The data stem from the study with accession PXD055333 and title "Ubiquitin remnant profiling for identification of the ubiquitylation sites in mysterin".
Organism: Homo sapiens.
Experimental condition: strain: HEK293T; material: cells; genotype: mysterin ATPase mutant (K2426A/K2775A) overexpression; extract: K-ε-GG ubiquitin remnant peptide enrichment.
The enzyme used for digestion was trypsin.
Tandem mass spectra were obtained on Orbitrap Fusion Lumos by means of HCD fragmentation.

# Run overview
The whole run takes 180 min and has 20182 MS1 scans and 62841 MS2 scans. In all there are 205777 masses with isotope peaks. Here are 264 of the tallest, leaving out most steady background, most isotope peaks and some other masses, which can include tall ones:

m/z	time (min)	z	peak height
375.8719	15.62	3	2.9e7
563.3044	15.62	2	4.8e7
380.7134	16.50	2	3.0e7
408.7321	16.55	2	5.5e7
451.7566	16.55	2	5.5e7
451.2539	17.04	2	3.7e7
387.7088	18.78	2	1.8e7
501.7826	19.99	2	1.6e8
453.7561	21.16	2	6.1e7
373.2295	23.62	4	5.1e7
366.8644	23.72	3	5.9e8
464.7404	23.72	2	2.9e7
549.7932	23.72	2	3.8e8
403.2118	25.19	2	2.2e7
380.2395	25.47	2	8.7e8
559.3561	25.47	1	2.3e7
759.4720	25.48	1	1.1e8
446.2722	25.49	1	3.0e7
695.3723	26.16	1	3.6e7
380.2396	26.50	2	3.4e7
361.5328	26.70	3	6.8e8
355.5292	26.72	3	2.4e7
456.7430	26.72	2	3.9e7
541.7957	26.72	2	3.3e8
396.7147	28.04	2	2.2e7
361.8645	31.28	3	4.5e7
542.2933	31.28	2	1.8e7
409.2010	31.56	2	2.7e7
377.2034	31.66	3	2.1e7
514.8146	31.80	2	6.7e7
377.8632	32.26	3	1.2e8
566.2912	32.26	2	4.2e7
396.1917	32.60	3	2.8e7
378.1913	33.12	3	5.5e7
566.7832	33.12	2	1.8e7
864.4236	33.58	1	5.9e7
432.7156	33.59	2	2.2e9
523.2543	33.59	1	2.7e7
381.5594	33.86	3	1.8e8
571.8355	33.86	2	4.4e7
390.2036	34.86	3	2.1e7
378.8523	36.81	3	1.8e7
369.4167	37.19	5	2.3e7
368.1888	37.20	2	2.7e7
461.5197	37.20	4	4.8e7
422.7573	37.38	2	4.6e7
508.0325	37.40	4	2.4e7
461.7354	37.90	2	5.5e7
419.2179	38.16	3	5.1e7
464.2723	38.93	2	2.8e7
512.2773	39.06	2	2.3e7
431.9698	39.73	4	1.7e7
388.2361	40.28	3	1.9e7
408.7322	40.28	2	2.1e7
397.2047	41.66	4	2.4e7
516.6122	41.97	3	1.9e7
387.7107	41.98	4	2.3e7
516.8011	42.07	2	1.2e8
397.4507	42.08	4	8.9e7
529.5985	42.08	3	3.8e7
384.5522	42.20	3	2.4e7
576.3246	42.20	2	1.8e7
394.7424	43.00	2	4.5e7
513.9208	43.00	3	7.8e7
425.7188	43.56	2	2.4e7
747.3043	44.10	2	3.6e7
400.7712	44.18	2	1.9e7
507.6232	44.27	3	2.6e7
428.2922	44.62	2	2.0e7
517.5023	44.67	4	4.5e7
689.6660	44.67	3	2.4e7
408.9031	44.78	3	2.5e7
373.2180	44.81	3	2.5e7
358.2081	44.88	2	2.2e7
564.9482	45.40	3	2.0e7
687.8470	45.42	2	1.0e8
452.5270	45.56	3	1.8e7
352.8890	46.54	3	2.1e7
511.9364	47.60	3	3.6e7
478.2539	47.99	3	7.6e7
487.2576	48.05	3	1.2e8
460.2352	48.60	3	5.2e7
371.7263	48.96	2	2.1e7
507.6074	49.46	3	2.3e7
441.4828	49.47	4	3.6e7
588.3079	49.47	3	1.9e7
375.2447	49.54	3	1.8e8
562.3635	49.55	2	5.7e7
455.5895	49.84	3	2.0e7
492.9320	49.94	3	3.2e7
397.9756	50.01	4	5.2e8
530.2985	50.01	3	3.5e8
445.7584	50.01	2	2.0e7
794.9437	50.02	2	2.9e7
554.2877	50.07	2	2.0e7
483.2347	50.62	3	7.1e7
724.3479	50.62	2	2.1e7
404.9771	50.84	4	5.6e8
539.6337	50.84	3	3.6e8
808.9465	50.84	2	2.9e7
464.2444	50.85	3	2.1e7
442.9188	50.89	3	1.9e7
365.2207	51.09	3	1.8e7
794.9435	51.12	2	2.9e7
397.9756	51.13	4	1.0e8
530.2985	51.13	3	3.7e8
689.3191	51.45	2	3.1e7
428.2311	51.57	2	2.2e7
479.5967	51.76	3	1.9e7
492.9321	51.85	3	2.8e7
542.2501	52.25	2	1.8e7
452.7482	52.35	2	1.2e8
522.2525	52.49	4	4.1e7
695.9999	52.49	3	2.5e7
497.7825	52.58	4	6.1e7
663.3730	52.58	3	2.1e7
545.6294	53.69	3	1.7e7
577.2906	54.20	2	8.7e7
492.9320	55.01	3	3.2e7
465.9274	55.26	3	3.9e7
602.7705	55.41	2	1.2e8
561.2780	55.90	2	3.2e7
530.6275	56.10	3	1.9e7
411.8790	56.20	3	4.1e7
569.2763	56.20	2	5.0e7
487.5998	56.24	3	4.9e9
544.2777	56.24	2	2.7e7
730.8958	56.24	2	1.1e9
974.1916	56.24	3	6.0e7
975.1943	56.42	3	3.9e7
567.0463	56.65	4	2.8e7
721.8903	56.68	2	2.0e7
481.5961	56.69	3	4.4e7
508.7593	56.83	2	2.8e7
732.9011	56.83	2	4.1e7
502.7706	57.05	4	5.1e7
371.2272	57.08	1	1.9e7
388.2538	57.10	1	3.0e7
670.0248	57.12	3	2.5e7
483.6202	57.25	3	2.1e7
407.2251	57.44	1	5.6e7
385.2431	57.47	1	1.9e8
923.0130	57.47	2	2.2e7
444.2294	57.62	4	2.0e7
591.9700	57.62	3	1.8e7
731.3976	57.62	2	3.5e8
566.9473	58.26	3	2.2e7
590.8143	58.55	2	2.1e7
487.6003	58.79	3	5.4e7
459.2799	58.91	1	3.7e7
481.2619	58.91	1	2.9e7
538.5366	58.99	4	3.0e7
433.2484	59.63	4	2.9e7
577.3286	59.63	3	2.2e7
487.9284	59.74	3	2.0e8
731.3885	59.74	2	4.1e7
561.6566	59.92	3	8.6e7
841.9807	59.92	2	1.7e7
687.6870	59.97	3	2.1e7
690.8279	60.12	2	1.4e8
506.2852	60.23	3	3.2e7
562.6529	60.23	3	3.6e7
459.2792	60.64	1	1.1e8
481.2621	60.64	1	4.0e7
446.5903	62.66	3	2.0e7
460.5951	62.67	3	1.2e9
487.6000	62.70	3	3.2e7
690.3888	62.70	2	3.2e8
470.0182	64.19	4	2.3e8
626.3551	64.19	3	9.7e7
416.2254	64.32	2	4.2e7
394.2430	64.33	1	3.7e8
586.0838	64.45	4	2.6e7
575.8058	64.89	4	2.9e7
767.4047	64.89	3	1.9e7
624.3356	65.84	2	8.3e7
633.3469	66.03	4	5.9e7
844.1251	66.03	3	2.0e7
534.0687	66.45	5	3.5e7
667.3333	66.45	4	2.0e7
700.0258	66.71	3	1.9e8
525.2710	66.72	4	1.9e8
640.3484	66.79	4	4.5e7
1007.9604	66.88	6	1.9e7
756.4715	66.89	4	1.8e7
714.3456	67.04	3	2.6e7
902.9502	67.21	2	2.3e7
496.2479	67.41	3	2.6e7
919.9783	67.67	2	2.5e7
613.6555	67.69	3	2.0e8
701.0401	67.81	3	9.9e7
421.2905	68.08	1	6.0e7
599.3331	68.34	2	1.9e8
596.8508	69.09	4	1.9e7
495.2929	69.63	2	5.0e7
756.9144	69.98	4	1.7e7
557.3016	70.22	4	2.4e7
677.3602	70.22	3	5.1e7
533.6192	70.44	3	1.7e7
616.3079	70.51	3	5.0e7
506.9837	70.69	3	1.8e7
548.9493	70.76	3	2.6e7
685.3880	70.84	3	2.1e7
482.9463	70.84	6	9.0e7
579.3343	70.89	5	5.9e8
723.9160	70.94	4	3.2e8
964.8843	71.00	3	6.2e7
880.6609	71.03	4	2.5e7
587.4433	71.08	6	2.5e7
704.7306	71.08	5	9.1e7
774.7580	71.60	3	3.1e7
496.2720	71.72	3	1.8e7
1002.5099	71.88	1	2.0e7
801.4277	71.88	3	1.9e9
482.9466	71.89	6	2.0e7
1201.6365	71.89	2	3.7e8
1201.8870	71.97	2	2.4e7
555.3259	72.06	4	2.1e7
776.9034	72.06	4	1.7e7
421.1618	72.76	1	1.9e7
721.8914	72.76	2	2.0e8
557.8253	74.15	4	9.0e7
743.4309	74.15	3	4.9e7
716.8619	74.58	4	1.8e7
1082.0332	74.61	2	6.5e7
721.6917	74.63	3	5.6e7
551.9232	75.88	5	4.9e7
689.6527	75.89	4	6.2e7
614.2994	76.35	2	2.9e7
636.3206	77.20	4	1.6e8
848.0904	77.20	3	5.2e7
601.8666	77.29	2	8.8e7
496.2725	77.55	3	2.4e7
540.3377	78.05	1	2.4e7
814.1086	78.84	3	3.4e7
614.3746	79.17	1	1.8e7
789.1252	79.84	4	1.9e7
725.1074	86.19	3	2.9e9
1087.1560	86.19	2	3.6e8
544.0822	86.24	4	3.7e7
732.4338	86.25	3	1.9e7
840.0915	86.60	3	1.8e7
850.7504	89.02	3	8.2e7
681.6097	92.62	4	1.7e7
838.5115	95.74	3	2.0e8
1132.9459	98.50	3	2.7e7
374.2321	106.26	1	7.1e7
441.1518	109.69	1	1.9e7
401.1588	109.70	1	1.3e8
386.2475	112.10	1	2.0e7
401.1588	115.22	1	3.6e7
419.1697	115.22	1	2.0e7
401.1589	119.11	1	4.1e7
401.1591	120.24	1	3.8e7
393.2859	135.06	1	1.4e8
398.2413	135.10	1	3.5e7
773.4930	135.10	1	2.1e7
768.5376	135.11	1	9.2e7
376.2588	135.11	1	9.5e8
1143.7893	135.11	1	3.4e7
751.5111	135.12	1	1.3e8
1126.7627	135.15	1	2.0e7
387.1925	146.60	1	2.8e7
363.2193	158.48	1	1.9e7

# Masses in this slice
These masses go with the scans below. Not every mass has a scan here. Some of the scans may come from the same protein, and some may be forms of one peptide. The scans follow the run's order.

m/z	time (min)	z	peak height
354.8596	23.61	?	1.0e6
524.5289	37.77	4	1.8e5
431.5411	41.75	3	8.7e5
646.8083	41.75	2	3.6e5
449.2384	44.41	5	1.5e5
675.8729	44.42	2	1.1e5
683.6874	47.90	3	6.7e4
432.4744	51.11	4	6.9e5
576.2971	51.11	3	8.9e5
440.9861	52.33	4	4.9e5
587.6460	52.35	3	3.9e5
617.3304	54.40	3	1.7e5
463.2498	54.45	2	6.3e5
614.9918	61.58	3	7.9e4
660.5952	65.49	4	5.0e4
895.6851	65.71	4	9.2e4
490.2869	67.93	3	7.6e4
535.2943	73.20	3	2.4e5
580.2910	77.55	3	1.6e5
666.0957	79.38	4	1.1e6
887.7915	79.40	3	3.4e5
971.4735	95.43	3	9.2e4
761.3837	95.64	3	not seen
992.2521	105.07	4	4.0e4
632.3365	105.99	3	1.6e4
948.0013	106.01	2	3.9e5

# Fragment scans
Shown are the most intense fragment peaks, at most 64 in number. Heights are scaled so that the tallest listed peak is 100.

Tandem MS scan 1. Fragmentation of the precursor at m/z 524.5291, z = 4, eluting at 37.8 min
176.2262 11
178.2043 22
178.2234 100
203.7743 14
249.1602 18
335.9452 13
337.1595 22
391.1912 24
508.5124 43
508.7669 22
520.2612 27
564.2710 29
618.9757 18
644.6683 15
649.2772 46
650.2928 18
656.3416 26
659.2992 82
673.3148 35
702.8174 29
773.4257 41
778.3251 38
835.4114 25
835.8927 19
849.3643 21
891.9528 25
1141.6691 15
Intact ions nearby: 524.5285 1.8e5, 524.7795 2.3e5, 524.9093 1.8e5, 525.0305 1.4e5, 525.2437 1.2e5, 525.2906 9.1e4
Assignment: KLALK[GG]YHPDKNPNEGEK
Estimated confidence: 60%
Next best: K[GG]LALKYHPDKNPNEGEK (30%)
Protein: DnaJ homolog subfamily A member 1 (DNAJA1, P31689)
Assignments (top candidate): {"337.1595": "y6++", "564.2710": "y10++", "656.3416": "y16+++", "673.3148": "y6", "835.4114": "y13++", "891.9528": "y14++"}

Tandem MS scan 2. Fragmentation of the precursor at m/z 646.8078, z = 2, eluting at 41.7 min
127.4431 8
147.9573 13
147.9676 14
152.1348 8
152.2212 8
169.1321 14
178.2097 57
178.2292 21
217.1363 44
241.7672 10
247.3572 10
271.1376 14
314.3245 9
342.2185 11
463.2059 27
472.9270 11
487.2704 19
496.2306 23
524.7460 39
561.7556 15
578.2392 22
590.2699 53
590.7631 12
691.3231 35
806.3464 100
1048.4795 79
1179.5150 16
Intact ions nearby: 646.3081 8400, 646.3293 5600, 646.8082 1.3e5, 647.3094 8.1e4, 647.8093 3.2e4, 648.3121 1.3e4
Assignment: IMK[GG]DLDQC[Carbamidomethyl]R
Estimated confidence: 99%
Protein: Protein S100-A10 (S100A10, P60903)
Assignments: {"217.1363": "a2", "463.2059": "y3", "487.2704": "b3", "524.7460": "y7++", "578.2392": "y4", "590.2699": "y8++", "691.3231": "y5", "806.3464": "y6", "1048.4795": "y7", "1179.5150": "y8"}

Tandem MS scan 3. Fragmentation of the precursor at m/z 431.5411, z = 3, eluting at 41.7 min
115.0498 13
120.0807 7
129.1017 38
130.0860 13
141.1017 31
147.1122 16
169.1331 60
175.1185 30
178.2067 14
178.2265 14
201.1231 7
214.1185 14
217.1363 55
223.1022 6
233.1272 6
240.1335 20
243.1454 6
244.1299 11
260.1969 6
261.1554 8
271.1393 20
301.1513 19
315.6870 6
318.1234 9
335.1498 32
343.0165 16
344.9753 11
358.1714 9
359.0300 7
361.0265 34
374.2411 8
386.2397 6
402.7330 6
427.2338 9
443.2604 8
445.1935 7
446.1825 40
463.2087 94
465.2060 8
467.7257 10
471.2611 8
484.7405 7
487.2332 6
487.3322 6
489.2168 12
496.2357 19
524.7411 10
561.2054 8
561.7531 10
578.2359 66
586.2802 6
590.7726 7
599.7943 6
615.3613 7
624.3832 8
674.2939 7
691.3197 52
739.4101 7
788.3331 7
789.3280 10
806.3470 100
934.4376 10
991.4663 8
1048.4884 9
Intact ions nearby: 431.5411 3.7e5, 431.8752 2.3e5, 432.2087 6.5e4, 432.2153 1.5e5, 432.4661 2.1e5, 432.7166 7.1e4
Same neutral mass as scan 2, at another charge and at about the same time. The peaks in common include that scan's y3, y4, y5, y6, y7 and y7++.
Assignment: IMK[GG]DLDQC[Carbamidomethyl]R
Estimated confidence: 99%
Protein: Protein S100-A10 (S100A10, P60903)
Assignments: {"175.1185": "y1", "217.1363": "a2", "318.1234": "y2-NH3", "335.1498": "y2", "358.1714": "internal-K[GG]D", "446.1825": "y3-NH3", "463.2087": "y3", "489.2168": "internal-MK[GG]D", "524.7411": "y7++", "561.2054": "y4-NH3", "578.2359": "y4", "586.2802": "internal-K[GG]DLD", "674.2939": "y5-NH3", "691.3197": "y5", "788.3331": "y6-H2O", "789.3280": "y6-NH3", "806.3470": "y6", "1048.4884": "y7"}

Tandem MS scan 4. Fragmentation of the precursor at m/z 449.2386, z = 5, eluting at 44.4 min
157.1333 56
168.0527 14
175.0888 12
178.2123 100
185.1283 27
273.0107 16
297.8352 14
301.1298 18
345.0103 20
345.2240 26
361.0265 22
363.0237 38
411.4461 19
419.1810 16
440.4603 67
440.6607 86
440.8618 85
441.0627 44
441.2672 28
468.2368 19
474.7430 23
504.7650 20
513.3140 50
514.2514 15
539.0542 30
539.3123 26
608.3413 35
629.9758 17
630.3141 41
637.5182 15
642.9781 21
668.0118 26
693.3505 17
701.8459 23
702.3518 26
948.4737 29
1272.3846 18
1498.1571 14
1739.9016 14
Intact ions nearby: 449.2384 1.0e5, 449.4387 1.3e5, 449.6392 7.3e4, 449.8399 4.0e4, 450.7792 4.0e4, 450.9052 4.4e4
Assignment: LALK[GG]YHPDKNPNEGEKFK
Estimated confidence: 55%
Next best: LALKYHPDK[GG]NPNEGEKFK (5%)
Protein: DnaJ homolog subfamily A member 1 (DNAJA1, P31689), if the peptide is right
Assignments (top candidate): {"157.1333": "a2", "185.1283": "b2", "468.2368": "y12+++", "474.7430": "y8++", "608.3413": "y5", "701.8459": "y12++", "702.3518": "y12++ 13C", "948.4737": "y8"}

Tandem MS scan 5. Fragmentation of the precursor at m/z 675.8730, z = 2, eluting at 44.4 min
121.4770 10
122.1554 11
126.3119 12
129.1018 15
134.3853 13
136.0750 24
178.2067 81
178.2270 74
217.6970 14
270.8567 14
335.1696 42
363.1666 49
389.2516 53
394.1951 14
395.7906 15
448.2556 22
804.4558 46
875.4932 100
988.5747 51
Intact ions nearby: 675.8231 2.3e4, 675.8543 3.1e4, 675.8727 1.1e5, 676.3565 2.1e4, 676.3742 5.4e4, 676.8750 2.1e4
Assignment: AGAYIASQTVK[GG]K
Estimated confidence: 85%
Protein: Proteasome subunit beta type-5 (PSMB5, P28074)
Assignments: {"129.1018": "y1-H2O", "136.0750": "imm(Y)", "335.1696": "a4", "363.1666": "b4", "389.2516": "y2", "804.4558": "y6", "875.4932": "y7", "988.5747": "y8"}

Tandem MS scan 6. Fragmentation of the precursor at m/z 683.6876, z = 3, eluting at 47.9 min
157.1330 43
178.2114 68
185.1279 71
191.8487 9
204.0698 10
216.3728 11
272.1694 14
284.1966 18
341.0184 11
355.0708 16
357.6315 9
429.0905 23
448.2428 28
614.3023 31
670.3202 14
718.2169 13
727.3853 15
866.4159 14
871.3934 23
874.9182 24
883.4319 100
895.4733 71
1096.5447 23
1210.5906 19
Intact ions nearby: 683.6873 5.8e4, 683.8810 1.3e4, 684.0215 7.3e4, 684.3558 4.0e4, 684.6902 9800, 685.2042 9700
Assignment: AIVPESK[GG]NGGSPALNNNPR
Estimated confidence: 90%
Protein: Phospholipid phosphatase 3 (PLPP3, O14495)
Assignments: {"157.1330": "a2", "185.1279": "b2", "272.1694": "y2", "284.1966": "b3", "448.2428": "y8++", "614.3023": "y5", "727.3853": "y6", "874.9182": "y16-NH3++", "883.4319": "y16++", "895.4733": "y8", "1096.5447": "y11", "1210.5906": "y12"}

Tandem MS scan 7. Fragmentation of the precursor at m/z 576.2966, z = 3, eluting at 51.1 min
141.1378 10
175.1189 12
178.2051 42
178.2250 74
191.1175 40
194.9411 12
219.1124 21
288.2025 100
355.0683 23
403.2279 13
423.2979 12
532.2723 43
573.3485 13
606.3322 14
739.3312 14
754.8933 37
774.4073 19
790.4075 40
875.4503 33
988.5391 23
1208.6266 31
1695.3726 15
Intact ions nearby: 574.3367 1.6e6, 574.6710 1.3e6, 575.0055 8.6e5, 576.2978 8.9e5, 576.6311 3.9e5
Assignment: FAGDKGYLTK[GG]EDLR
Estimated confidence: 99%
Protein: Protein S100-A10 (S100A10, P60903)
Assignments: {"175.1189": "y1", "191.1175": "a2", "219.1124": "b2", "288.2025": "y2", "403.2279": "y3", "532.2723": "y4", "739.3312": "b7", "754.8933": "y12++", "774.4073": "y5", "790.4075": "y13++", "875.4503": "y6", "988.5391": "y7", "1208.6266": "y9"}

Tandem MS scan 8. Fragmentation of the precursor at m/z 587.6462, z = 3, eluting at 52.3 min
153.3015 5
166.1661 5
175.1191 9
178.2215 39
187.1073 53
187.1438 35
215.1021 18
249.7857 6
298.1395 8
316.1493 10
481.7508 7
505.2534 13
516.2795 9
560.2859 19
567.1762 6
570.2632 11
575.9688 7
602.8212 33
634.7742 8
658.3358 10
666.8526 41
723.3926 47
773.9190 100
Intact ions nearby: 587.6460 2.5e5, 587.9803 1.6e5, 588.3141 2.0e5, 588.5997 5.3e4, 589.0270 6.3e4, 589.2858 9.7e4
Assignment: DVTLQK[GG]QC[Carbamidomethyl]VPFRR
Estimated confidence: 99%
Protein: Large ribosomal subunit protein uL22 (RPL17, P18621)
Assignments: {"175.1191": "y1", "187.1073": "a2", "215.1021": "b2", "298.1395": "b3-H2O", "316.1493": "b3", "481.7508": "y7++", "516.2795": "y11+++", "602.8212": "y8++", "658.3358": "y9-NH3++", "666.8526": "y9++", "723.3926": "y10++", "773.9190": "y11++"}

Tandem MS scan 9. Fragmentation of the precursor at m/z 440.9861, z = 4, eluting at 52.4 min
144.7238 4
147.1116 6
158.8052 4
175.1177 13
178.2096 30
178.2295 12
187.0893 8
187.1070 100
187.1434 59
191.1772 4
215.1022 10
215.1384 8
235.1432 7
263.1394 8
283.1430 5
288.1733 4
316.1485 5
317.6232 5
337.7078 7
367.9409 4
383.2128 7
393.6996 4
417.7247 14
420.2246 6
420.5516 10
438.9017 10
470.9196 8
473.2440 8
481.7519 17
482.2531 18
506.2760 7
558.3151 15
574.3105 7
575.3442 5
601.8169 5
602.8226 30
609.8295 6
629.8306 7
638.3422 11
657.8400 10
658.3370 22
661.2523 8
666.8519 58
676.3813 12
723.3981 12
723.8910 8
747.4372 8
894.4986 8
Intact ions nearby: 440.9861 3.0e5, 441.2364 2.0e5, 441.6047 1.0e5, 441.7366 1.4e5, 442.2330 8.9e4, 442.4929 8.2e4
The same neutral mass as scan 8, in a different charge state and at about the same time. Recurring here: that scan's b2, b3, y1, y7++, y8++, y9++ and y10++.
Assignment: DVTLQK[GG]QC[Carbamidomethyl]VPFRR
Estimated confidence: 99%
Protein: Large ribosomal subunit protein uL22 (RPL17, P18621)
Assignments: {"175.1177": "y1", "187.1070": "a2", "187.1434": "internal-TL-CO", "215.1022": "b2", "215.1384": "internal-TL", "288.1733": "y4++", "316.1485": "b3", "337.7078": "y5++", "417.7247": "y6++", "473.2440": "y7-NH3++", "481.7519": "y7++", "482.2531": "y7++ 13C", "558.3151": "y4-NH3", "575.3442": "y4", "602.8226": "y8++", "658.3370": "y9-NH3++", "666.8519": "y9++", "723.3981": "y10++"}

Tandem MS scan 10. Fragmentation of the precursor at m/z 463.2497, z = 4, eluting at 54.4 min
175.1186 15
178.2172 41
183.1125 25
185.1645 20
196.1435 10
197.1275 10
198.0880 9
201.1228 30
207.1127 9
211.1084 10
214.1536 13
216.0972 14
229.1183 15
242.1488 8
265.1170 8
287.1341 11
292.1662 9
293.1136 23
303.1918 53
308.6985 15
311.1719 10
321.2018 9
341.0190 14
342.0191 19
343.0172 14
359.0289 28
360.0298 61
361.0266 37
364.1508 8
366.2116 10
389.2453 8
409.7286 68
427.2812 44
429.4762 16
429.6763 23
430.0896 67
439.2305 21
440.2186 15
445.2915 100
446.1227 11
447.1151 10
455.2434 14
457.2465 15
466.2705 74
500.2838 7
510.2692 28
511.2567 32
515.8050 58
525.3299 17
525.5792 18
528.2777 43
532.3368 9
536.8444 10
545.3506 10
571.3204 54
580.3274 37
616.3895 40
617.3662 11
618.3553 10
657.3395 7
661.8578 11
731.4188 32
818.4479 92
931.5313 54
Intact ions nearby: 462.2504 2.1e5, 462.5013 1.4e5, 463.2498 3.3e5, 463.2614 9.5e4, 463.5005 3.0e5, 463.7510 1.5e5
Assignment: QISQAYEVLSDAK[GG]KR
Estimated confidence: 65%
Next best: QISQAYEVLSDAKK[GG]R (35%)
Protein: DnaJ homolog subfamily A member 1 (DNAJA1, P31689)
Assignments (top candidate): {"175.1186": "y1", "183.1125": "internal-IS-H2O", "198.0880": "internal-SQ-H2O", "201.1228": "internal-IS", "211.1084": "internal-EV-H2O", "214.1536": "a2", "216.0972": "internal-SQ", "229.1183": "internal-EV", "242.1488": "b2", "265.1170": "internal-YE-CO", "287.1341": "internal-SQA", "293.1136": "internal-YE", "308.6985": "y4++", "311.1719": "b3-H2O", "364.1508": "internal-AYE", "366.2116": "y5++", "409.7286": "y6++", "439.2305": "b4-H2O", "440.2186": "b4-NH3", "466.2705": "y7++", "500.2838": "a5", "510.2692": "b5-H2O", "511.2567": "b5-NH3", "515.8050": "y8++", "528.2777": "b5", "545.3506": "y3", "571.3204": "y9-H2O++", "580.3274": "y9++", "616.3895": "y4", "661.8578": "y10++", "731.4188": "y5", "818.4479": "y6", "931.5313": "y7"}

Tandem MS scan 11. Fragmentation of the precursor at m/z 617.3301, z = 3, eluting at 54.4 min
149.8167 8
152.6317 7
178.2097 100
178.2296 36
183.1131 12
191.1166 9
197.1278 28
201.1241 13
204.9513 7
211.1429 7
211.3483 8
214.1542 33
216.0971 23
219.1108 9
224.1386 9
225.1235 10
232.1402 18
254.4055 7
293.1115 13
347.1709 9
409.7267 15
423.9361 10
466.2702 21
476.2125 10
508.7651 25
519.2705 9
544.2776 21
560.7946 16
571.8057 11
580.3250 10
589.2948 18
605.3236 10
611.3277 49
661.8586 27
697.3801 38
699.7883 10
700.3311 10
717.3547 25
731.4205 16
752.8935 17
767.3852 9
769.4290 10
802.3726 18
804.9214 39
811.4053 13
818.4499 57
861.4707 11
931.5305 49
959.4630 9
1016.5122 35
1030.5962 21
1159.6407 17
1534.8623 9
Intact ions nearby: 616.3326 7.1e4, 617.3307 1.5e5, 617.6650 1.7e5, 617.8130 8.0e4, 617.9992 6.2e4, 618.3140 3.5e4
Assignment: QISQAYEVLSDAK[GG]KR
Estimated confidence: 55%
Next best: QISQAYEVLSDAKK[GG]R (45%)
Protein: DnaJ homolog subfamily A member 1 (DNAJA1, P31689)
Assignments (top candidate): {"183.1131": "internal-IS-H2O", "201.1241": "internal-IS", "214.1542": "a2", "216.0971": "internal-SQ", "224.1386": "b2-H2O", "225.1235": "b2-NH3", "293.1115": "internal-YE", "409.7267": "y6++", "466.2702": "y7++", "571.8057": "y9-NH3++", "580.3250": "y9++", "611.3277": "p-H2O+++", "661.8586": "y10++", "697.3801": "y11++", "731.4205": "y5", "752.8935": "y12-NH3++", "802.3726": "b7-H2O", "804.9214": "y13++", "818.4499": "y6", "861.4707": "y14++", "931.5305": "y7", "1030.5962": "y8", "1159.6407": "y9"}

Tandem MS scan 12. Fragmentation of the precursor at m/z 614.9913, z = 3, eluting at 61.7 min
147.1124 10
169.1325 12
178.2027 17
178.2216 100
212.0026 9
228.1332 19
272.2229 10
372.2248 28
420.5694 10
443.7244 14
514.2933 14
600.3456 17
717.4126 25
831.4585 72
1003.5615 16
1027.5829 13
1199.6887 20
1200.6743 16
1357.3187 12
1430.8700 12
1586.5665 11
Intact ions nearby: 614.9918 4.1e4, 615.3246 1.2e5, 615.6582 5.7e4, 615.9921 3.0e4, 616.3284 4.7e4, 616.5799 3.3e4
Assignment: VQEAESPVFK[GG]ELPGAK
Estimated confidence: 90%
Protein: Sodium-dependent phosphate transporter 2 (SLC20A2, Q08357)
Assignments: {"147.1124": "y1", "228.1332": "b2", "372.2248": "y4", "600.3456": "y10++", "1003.5615": "y8", "1199.6887": "y10"}

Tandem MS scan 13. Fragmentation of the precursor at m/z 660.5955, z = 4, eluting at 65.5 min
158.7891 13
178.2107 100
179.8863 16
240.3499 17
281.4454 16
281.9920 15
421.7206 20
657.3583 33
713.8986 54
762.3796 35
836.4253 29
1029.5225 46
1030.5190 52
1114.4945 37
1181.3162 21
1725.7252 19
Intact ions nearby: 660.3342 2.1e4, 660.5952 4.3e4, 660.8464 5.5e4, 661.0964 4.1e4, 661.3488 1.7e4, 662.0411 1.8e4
Assignment: VK[GG]ETTYYDVLGVKPNATQEELK
Estimated confidence: 60%
Protein: DnaJ homolog subfamily A member 1 (DNAJA1, P31689), if the peptide is right
Assignments: {"657.3583": "y12++", "713.8986": "y13++", "1029.5225": "y9", "1030.5190": "y9 13C"}

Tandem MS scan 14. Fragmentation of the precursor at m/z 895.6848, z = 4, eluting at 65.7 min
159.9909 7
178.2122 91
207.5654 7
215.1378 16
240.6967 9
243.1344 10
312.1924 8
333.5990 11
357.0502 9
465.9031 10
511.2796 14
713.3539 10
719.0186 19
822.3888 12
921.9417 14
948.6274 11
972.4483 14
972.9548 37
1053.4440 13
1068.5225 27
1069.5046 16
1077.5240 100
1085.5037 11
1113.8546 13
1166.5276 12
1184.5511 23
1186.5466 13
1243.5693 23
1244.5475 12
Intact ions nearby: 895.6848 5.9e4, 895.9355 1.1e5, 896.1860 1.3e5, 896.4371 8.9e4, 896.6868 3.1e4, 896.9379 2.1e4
Assignment: ELPGAK[GG]ANDDSTIPLTGAAGETLGTSEGTSAGSHPR
Estimated confidence: 60%
Protein: Sodium-dependent phosphate transporter 2 (SLC20A2, Q08357), if the peptide is right
Assignments: {"215.1378": "a2", "243.1344": "b2", "312.1924": "a3", "822.3888": "y17++", "921.9417": "y20++", "972.4483": "y21++", "1068.5225": "y23-H2O++", "1077.5240": "y23++", "1085.5037": "y11", "1186.5466": "y12", "1243.5693": "y13"}

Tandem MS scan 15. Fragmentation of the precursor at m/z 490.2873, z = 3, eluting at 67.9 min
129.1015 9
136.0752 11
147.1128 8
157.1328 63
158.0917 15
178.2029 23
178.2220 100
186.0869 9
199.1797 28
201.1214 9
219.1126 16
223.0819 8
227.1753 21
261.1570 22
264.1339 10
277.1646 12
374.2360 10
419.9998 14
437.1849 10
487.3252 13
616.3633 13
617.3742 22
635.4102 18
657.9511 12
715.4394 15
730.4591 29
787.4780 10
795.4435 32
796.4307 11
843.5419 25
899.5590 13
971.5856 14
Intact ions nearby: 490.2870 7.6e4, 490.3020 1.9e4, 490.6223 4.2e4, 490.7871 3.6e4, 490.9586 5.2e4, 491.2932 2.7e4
Assignment: NAAAK[GG]LAVEILNK
Estimated confidence: 99%
Protein: Interferon-induced, double-stranded RNA-activated protein kinase (EIF2AK2, P19525)
Assignments: {"129.1015": "y1-H2O", "147.1128": "y1", "158.0917": "a2", "186.0869": "b2", "261.1570": "y2", "374.2360": "y3", "487.3252": "y4", "616.3633": "y5", "715.4394": "y6", "899.5590": "y8"}

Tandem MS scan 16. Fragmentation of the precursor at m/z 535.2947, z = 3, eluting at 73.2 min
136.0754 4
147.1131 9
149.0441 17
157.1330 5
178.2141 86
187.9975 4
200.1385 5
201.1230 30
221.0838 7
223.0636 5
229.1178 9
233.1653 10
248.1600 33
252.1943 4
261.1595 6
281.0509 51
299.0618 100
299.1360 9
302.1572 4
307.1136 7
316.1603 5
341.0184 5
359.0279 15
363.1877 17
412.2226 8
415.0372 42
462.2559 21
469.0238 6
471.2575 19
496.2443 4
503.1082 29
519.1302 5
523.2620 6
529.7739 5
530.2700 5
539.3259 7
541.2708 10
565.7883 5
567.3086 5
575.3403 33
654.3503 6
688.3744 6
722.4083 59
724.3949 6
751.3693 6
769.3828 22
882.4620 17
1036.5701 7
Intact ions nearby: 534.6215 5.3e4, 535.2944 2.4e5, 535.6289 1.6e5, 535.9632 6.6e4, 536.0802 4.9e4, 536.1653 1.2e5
Assignment: DLK[GG]PSNIFLVDTK
Estimated confidence: 99%
Protein: Interferon-induced, double-stranded RNA-activated protein kinase (EIF2AK2, P19525)
Assignments: {"147.1131": "y1", "201.1230": "a2", "229.1178": "b2", "248.1600": "y2", "299.1360": "internal-PSN", "363.1877": "y3", "462.2559": "y4", "471.2575": "b3", "541.2708": "internal-K[GG]PSN", "567.3086": "y10++", "575.3403": "y5", "688.3744": "y11++", "722.4083": "y6", "751.3693": "b6-H2O", "769.3828": "b6", "882.4620": "b7", "1036.5701": "y9"}

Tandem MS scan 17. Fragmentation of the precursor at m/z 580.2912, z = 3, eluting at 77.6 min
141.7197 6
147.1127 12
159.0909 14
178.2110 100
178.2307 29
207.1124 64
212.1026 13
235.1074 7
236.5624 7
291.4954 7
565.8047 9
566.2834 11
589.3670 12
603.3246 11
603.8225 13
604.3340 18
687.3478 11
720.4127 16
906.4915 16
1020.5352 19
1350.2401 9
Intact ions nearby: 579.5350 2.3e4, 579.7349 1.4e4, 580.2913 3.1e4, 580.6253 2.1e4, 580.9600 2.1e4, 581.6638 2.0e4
Assignment: SFENIQNWMK[GG]SIK
Estimated confidence: 98%
Protein: Ras-related protein Rab-13 (RAB13, P51153)
Assignments: {"147.1127": "y1", "159.0909": "imm(W)", "207.1124": "a2", "235.1074": "b2", "566.2834": "y8-NH3++", "589.3670": "y4", "720.4127": "y5", "906.4915": "y6", "1020.5352": "y7"}

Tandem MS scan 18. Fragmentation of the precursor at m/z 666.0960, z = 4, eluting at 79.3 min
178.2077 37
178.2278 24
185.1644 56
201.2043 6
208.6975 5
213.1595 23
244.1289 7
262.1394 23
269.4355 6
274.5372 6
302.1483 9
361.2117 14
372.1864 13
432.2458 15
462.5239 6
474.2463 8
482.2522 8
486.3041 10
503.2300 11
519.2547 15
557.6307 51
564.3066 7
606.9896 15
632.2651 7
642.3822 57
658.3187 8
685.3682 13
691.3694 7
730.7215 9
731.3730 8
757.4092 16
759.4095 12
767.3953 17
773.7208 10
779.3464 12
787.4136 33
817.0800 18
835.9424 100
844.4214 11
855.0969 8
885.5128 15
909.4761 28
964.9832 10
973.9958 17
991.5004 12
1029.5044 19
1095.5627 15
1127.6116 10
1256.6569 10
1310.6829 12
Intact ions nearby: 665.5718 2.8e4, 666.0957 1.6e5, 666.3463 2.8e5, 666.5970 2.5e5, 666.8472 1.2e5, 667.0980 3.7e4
Assignment: VLMEK[GG]EFPGFLENQKDPLAVDK
Estimated confidence: 99%
Protein: Protein S100-A10 (S100A10, P60903)
Assignments: {"185.1644": "a2", "213.1595": "b2", "244.1289": "y2-H2O", "262.1394": "y2", "302.1483": "internal-FPG", "361.2117": "y3", "372.1864": "internal-EK[GG]", "432.2458": "y4", "503.2300": "internal-MEK[GG]", "519.2547": "internal-K[GG]EF", "557.6307": "y15+++", "564.3066": "y10++", "642.3822": "y6", "658.3187": "internal-PGFLEN", "685.3682": "y12++", "757.4092": "y7", "787.4136": "y14++", "817.0800": "y20+++", "835.9424": "y15++", "844.4214": "b6", "885.5128": "y8", "909.4761": "y16++", "964.9832": "y17-H2O++", "973.9958": "y17++", "991.5004": "b7", "1127.6116": "y10", "1256.6569": "y11"}

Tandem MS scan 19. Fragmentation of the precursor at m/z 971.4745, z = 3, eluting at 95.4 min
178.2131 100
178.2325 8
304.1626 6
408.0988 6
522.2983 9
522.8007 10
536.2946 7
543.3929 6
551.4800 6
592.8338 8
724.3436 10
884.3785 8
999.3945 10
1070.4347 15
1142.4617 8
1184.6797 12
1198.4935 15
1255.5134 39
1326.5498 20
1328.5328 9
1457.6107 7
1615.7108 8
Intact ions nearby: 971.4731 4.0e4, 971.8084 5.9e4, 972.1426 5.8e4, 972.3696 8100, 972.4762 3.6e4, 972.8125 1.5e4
Assignment: K[GG]VIEINPYLLGTMAGGAADC[Carbamidomethyl]SFWER
Estimated confidence: 90%
Protein: Proteasome subunit beta type-5 (PSMB5, P28074)
Assignments: {"304.1626": "y2", "536.2946": "b8++", "592.8338": "b9++", "724.3436": "y5", "884.3785": "y6", "999.3945": "y7", "1070.4347": "y8", "1184.6797": "b9", "1198.4935": "y10", "1255.5134": "y11", "1326.5498": "y12", "1457.6107": "y13"}

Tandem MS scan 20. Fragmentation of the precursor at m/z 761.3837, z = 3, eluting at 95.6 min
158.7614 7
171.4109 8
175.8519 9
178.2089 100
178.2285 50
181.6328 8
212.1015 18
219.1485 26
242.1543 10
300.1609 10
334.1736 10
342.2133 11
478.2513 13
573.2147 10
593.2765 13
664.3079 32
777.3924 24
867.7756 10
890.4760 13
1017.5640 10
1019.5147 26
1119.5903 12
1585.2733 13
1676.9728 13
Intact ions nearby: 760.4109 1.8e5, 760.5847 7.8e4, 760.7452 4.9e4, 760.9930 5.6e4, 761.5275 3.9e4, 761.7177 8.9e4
Assignment: VFSEDGTSK[GG]VVEILADMTAR
Estimated confidence: 90%
Protein: Growth factor receptor-bound protein 10 (GRB10, Q13322)
Assignments: {"219.1485": "a2", "334.1736": "b3", "478.2513": "y4", "593.2765": "y5", "664.3079": "y6", "777.3924": "y7", "890.4760": "y8", "1019.5147": "y9"}

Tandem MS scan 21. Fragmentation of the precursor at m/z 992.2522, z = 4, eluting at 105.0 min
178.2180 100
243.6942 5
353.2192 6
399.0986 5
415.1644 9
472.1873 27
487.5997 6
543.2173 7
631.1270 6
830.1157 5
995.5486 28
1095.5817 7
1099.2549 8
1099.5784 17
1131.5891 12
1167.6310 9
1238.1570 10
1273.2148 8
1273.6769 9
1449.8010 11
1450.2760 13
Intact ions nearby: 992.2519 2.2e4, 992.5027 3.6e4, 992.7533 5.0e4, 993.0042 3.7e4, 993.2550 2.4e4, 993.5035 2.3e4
Assignment: unassigned

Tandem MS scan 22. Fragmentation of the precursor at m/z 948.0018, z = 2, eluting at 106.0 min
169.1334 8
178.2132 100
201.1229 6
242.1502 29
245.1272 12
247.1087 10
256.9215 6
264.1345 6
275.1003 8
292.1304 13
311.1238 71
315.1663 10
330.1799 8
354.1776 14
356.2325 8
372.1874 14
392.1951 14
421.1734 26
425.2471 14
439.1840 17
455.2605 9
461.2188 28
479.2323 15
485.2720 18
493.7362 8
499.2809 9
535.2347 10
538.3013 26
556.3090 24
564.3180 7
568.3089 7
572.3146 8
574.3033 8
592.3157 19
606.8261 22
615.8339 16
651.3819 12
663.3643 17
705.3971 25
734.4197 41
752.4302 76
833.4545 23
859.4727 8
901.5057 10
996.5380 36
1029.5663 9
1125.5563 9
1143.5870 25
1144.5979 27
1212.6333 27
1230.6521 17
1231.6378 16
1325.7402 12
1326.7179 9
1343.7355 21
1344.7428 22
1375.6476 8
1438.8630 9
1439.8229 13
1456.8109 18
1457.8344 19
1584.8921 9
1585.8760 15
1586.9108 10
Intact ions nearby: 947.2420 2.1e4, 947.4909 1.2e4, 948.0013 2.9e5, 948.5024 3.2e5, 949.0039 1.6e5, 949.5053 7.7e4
Assignment: EK[GG]LAPVPFFSLLQYE
Estimated confidence: 99%
Protein: Adenine phosphoribosyltransferase (APRT, P07741)
Assignments: {"201.1229": "internal-SL", "242.1502": "internal-LQ", "245.1272": "internal-PF", "264.1345": "internal-QY-CO", "292.1304": "internal-QY", "311.1238": "y2", "354.1776": "b2-H2O", "372.1874": "b2", "392.1951": "internal-PFF", "421.1734": "y3-H2O", "425.2471": "b7++", "439.1840": "y3", "479.2323": "internal-PFFS", "485.2720": "b3", "535.2347": "y4-NH3", "538.3013": "b4-H2O", "556.3090": "b4", "572.3146": "b9++", "592.3157": "internal-PFFSL", "606.8261": "b10-H2O++", "615.8339": "b10++", "663.3643": "b11-H2O++", "705.3971": "internal-PFFSLL", "734.4197": "b6-H2O", "752.4302": "b6", "1125.5563": "y9-H2O", "1212.6333": "b10-H2O", "1230.6521": "b10", "1326.7179": "b11-NH3", "1343.7355": "b11", "1344.7428": "b11 13C", "1456.8109": "b12", "1584.8921": "b13"}

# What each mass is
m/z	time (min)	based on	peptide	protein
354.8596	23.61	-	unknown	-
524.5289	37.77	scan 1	KLALK[GG]YHPDKNPNEGEK (site uncertain)	DNAJA1
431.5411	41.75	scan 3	IMK[GG]DLDQC[Carbamidomethyl]R	S100A10
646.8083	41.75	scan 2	IMK[GG]DLDQC[Carbamidomethyl]R	S100A10
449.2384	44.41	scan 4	LALK[GG]YHPDKNPNEGEKFK (uncertain)	DNAJA1, if the peptide is right
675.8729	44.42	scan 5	AGAYIASQTVK[GG]K	PSMB5
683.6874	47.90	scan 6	AIVPESK[GG]NGGSPALNNNPR	PLPP3
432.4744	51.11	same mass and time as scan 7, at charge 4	FAGDKGYLTK[GG]EDLR	S100A10
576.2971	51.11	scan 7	FAGDKGYLTK[GG]EDLR	S100A10
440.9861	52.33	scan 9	DVTLQK[GG]QC[Carbamidomethyl]VPFRR	RPL17
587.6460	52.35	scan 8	DVTLQK[GG]QC[Carbamidomethyl]VPFRR	RPL17
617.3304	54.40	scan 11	QISQAYEVLSDAK[GG]KR (site uncertain)	DNAJA1
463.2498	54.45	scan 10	QISQAYEVLSDAK[GG]KR (site uncertain)	DNAJA1
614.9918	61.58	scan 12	VQEAESPVFK[GG]ELPGAK	SLC20A2
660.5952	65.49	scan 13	VK[GG]ETTYYDVLGVKPNATQEELK (uncertain)	DNAJA1, if the peptide is right
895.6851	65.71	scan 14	ELPGAK[GG]ANDDSTIPLTGAAGETLGTSEGTSAGSHPR (uncertain)	SLC20A2, if the peptide is right
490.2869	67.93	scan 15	NAAAK[GG]LAVEILNK	EIF2AK2
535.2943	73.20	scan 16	DLK[GG]PSNIFLVDTK	EIF2AK2
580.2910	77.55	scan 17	SFENIQNWMK[GG]SIK	RAB13
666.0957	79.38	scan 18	VLMEK[GG]EFPGFLENQKDPLAVDK	S100A10
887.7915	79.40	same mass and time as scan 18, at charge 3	VLMEK[GG]EFPGFLENQKDPLAVDK	S100A10
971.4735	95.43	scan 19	K[GG]VIEINPYLLGTMAGGAADC[Carbamidomethyl]SFWER	PSMB5
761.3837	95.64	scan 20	VFSEDGTSK[GG]VVEILADMTAR	GRB10
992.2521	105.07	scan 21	unknown	-
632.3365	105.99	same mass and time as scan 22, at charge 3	EK[GG]LAPVPFFSLLQYE	APRT
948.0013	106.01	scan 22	EK[GG]LAPVPFFSLLQYE	APRT

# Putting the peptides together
- Scans 1, 10 and 11: 2 peptides of DnaJ homolog subfamily A member 1 (DNAJA1, P31689). These scans cover residues 28-44 and 47-61 of its 397 residues. Scans 4 and 13 may belong here too.
- Scans 2, 3, 7 and 18: 3 peptides of Protein S100-A10 (S100A10, P60903). These scans cover residues 19-63 of its 97 residues.
- Scans 5 and 19: 2 peptides of Proteasome subunit beta type-5 (PSMB5, P28074). These scans cover residues 81-116 of its 263 residues.
- Scans 15 and 16: 2 peptides of Interferon-induced, double-stranded RNA-activated protein kinase (EIF2AK2, P19525). These scans cover residues 65-77 and 414-426 of its 551 residues.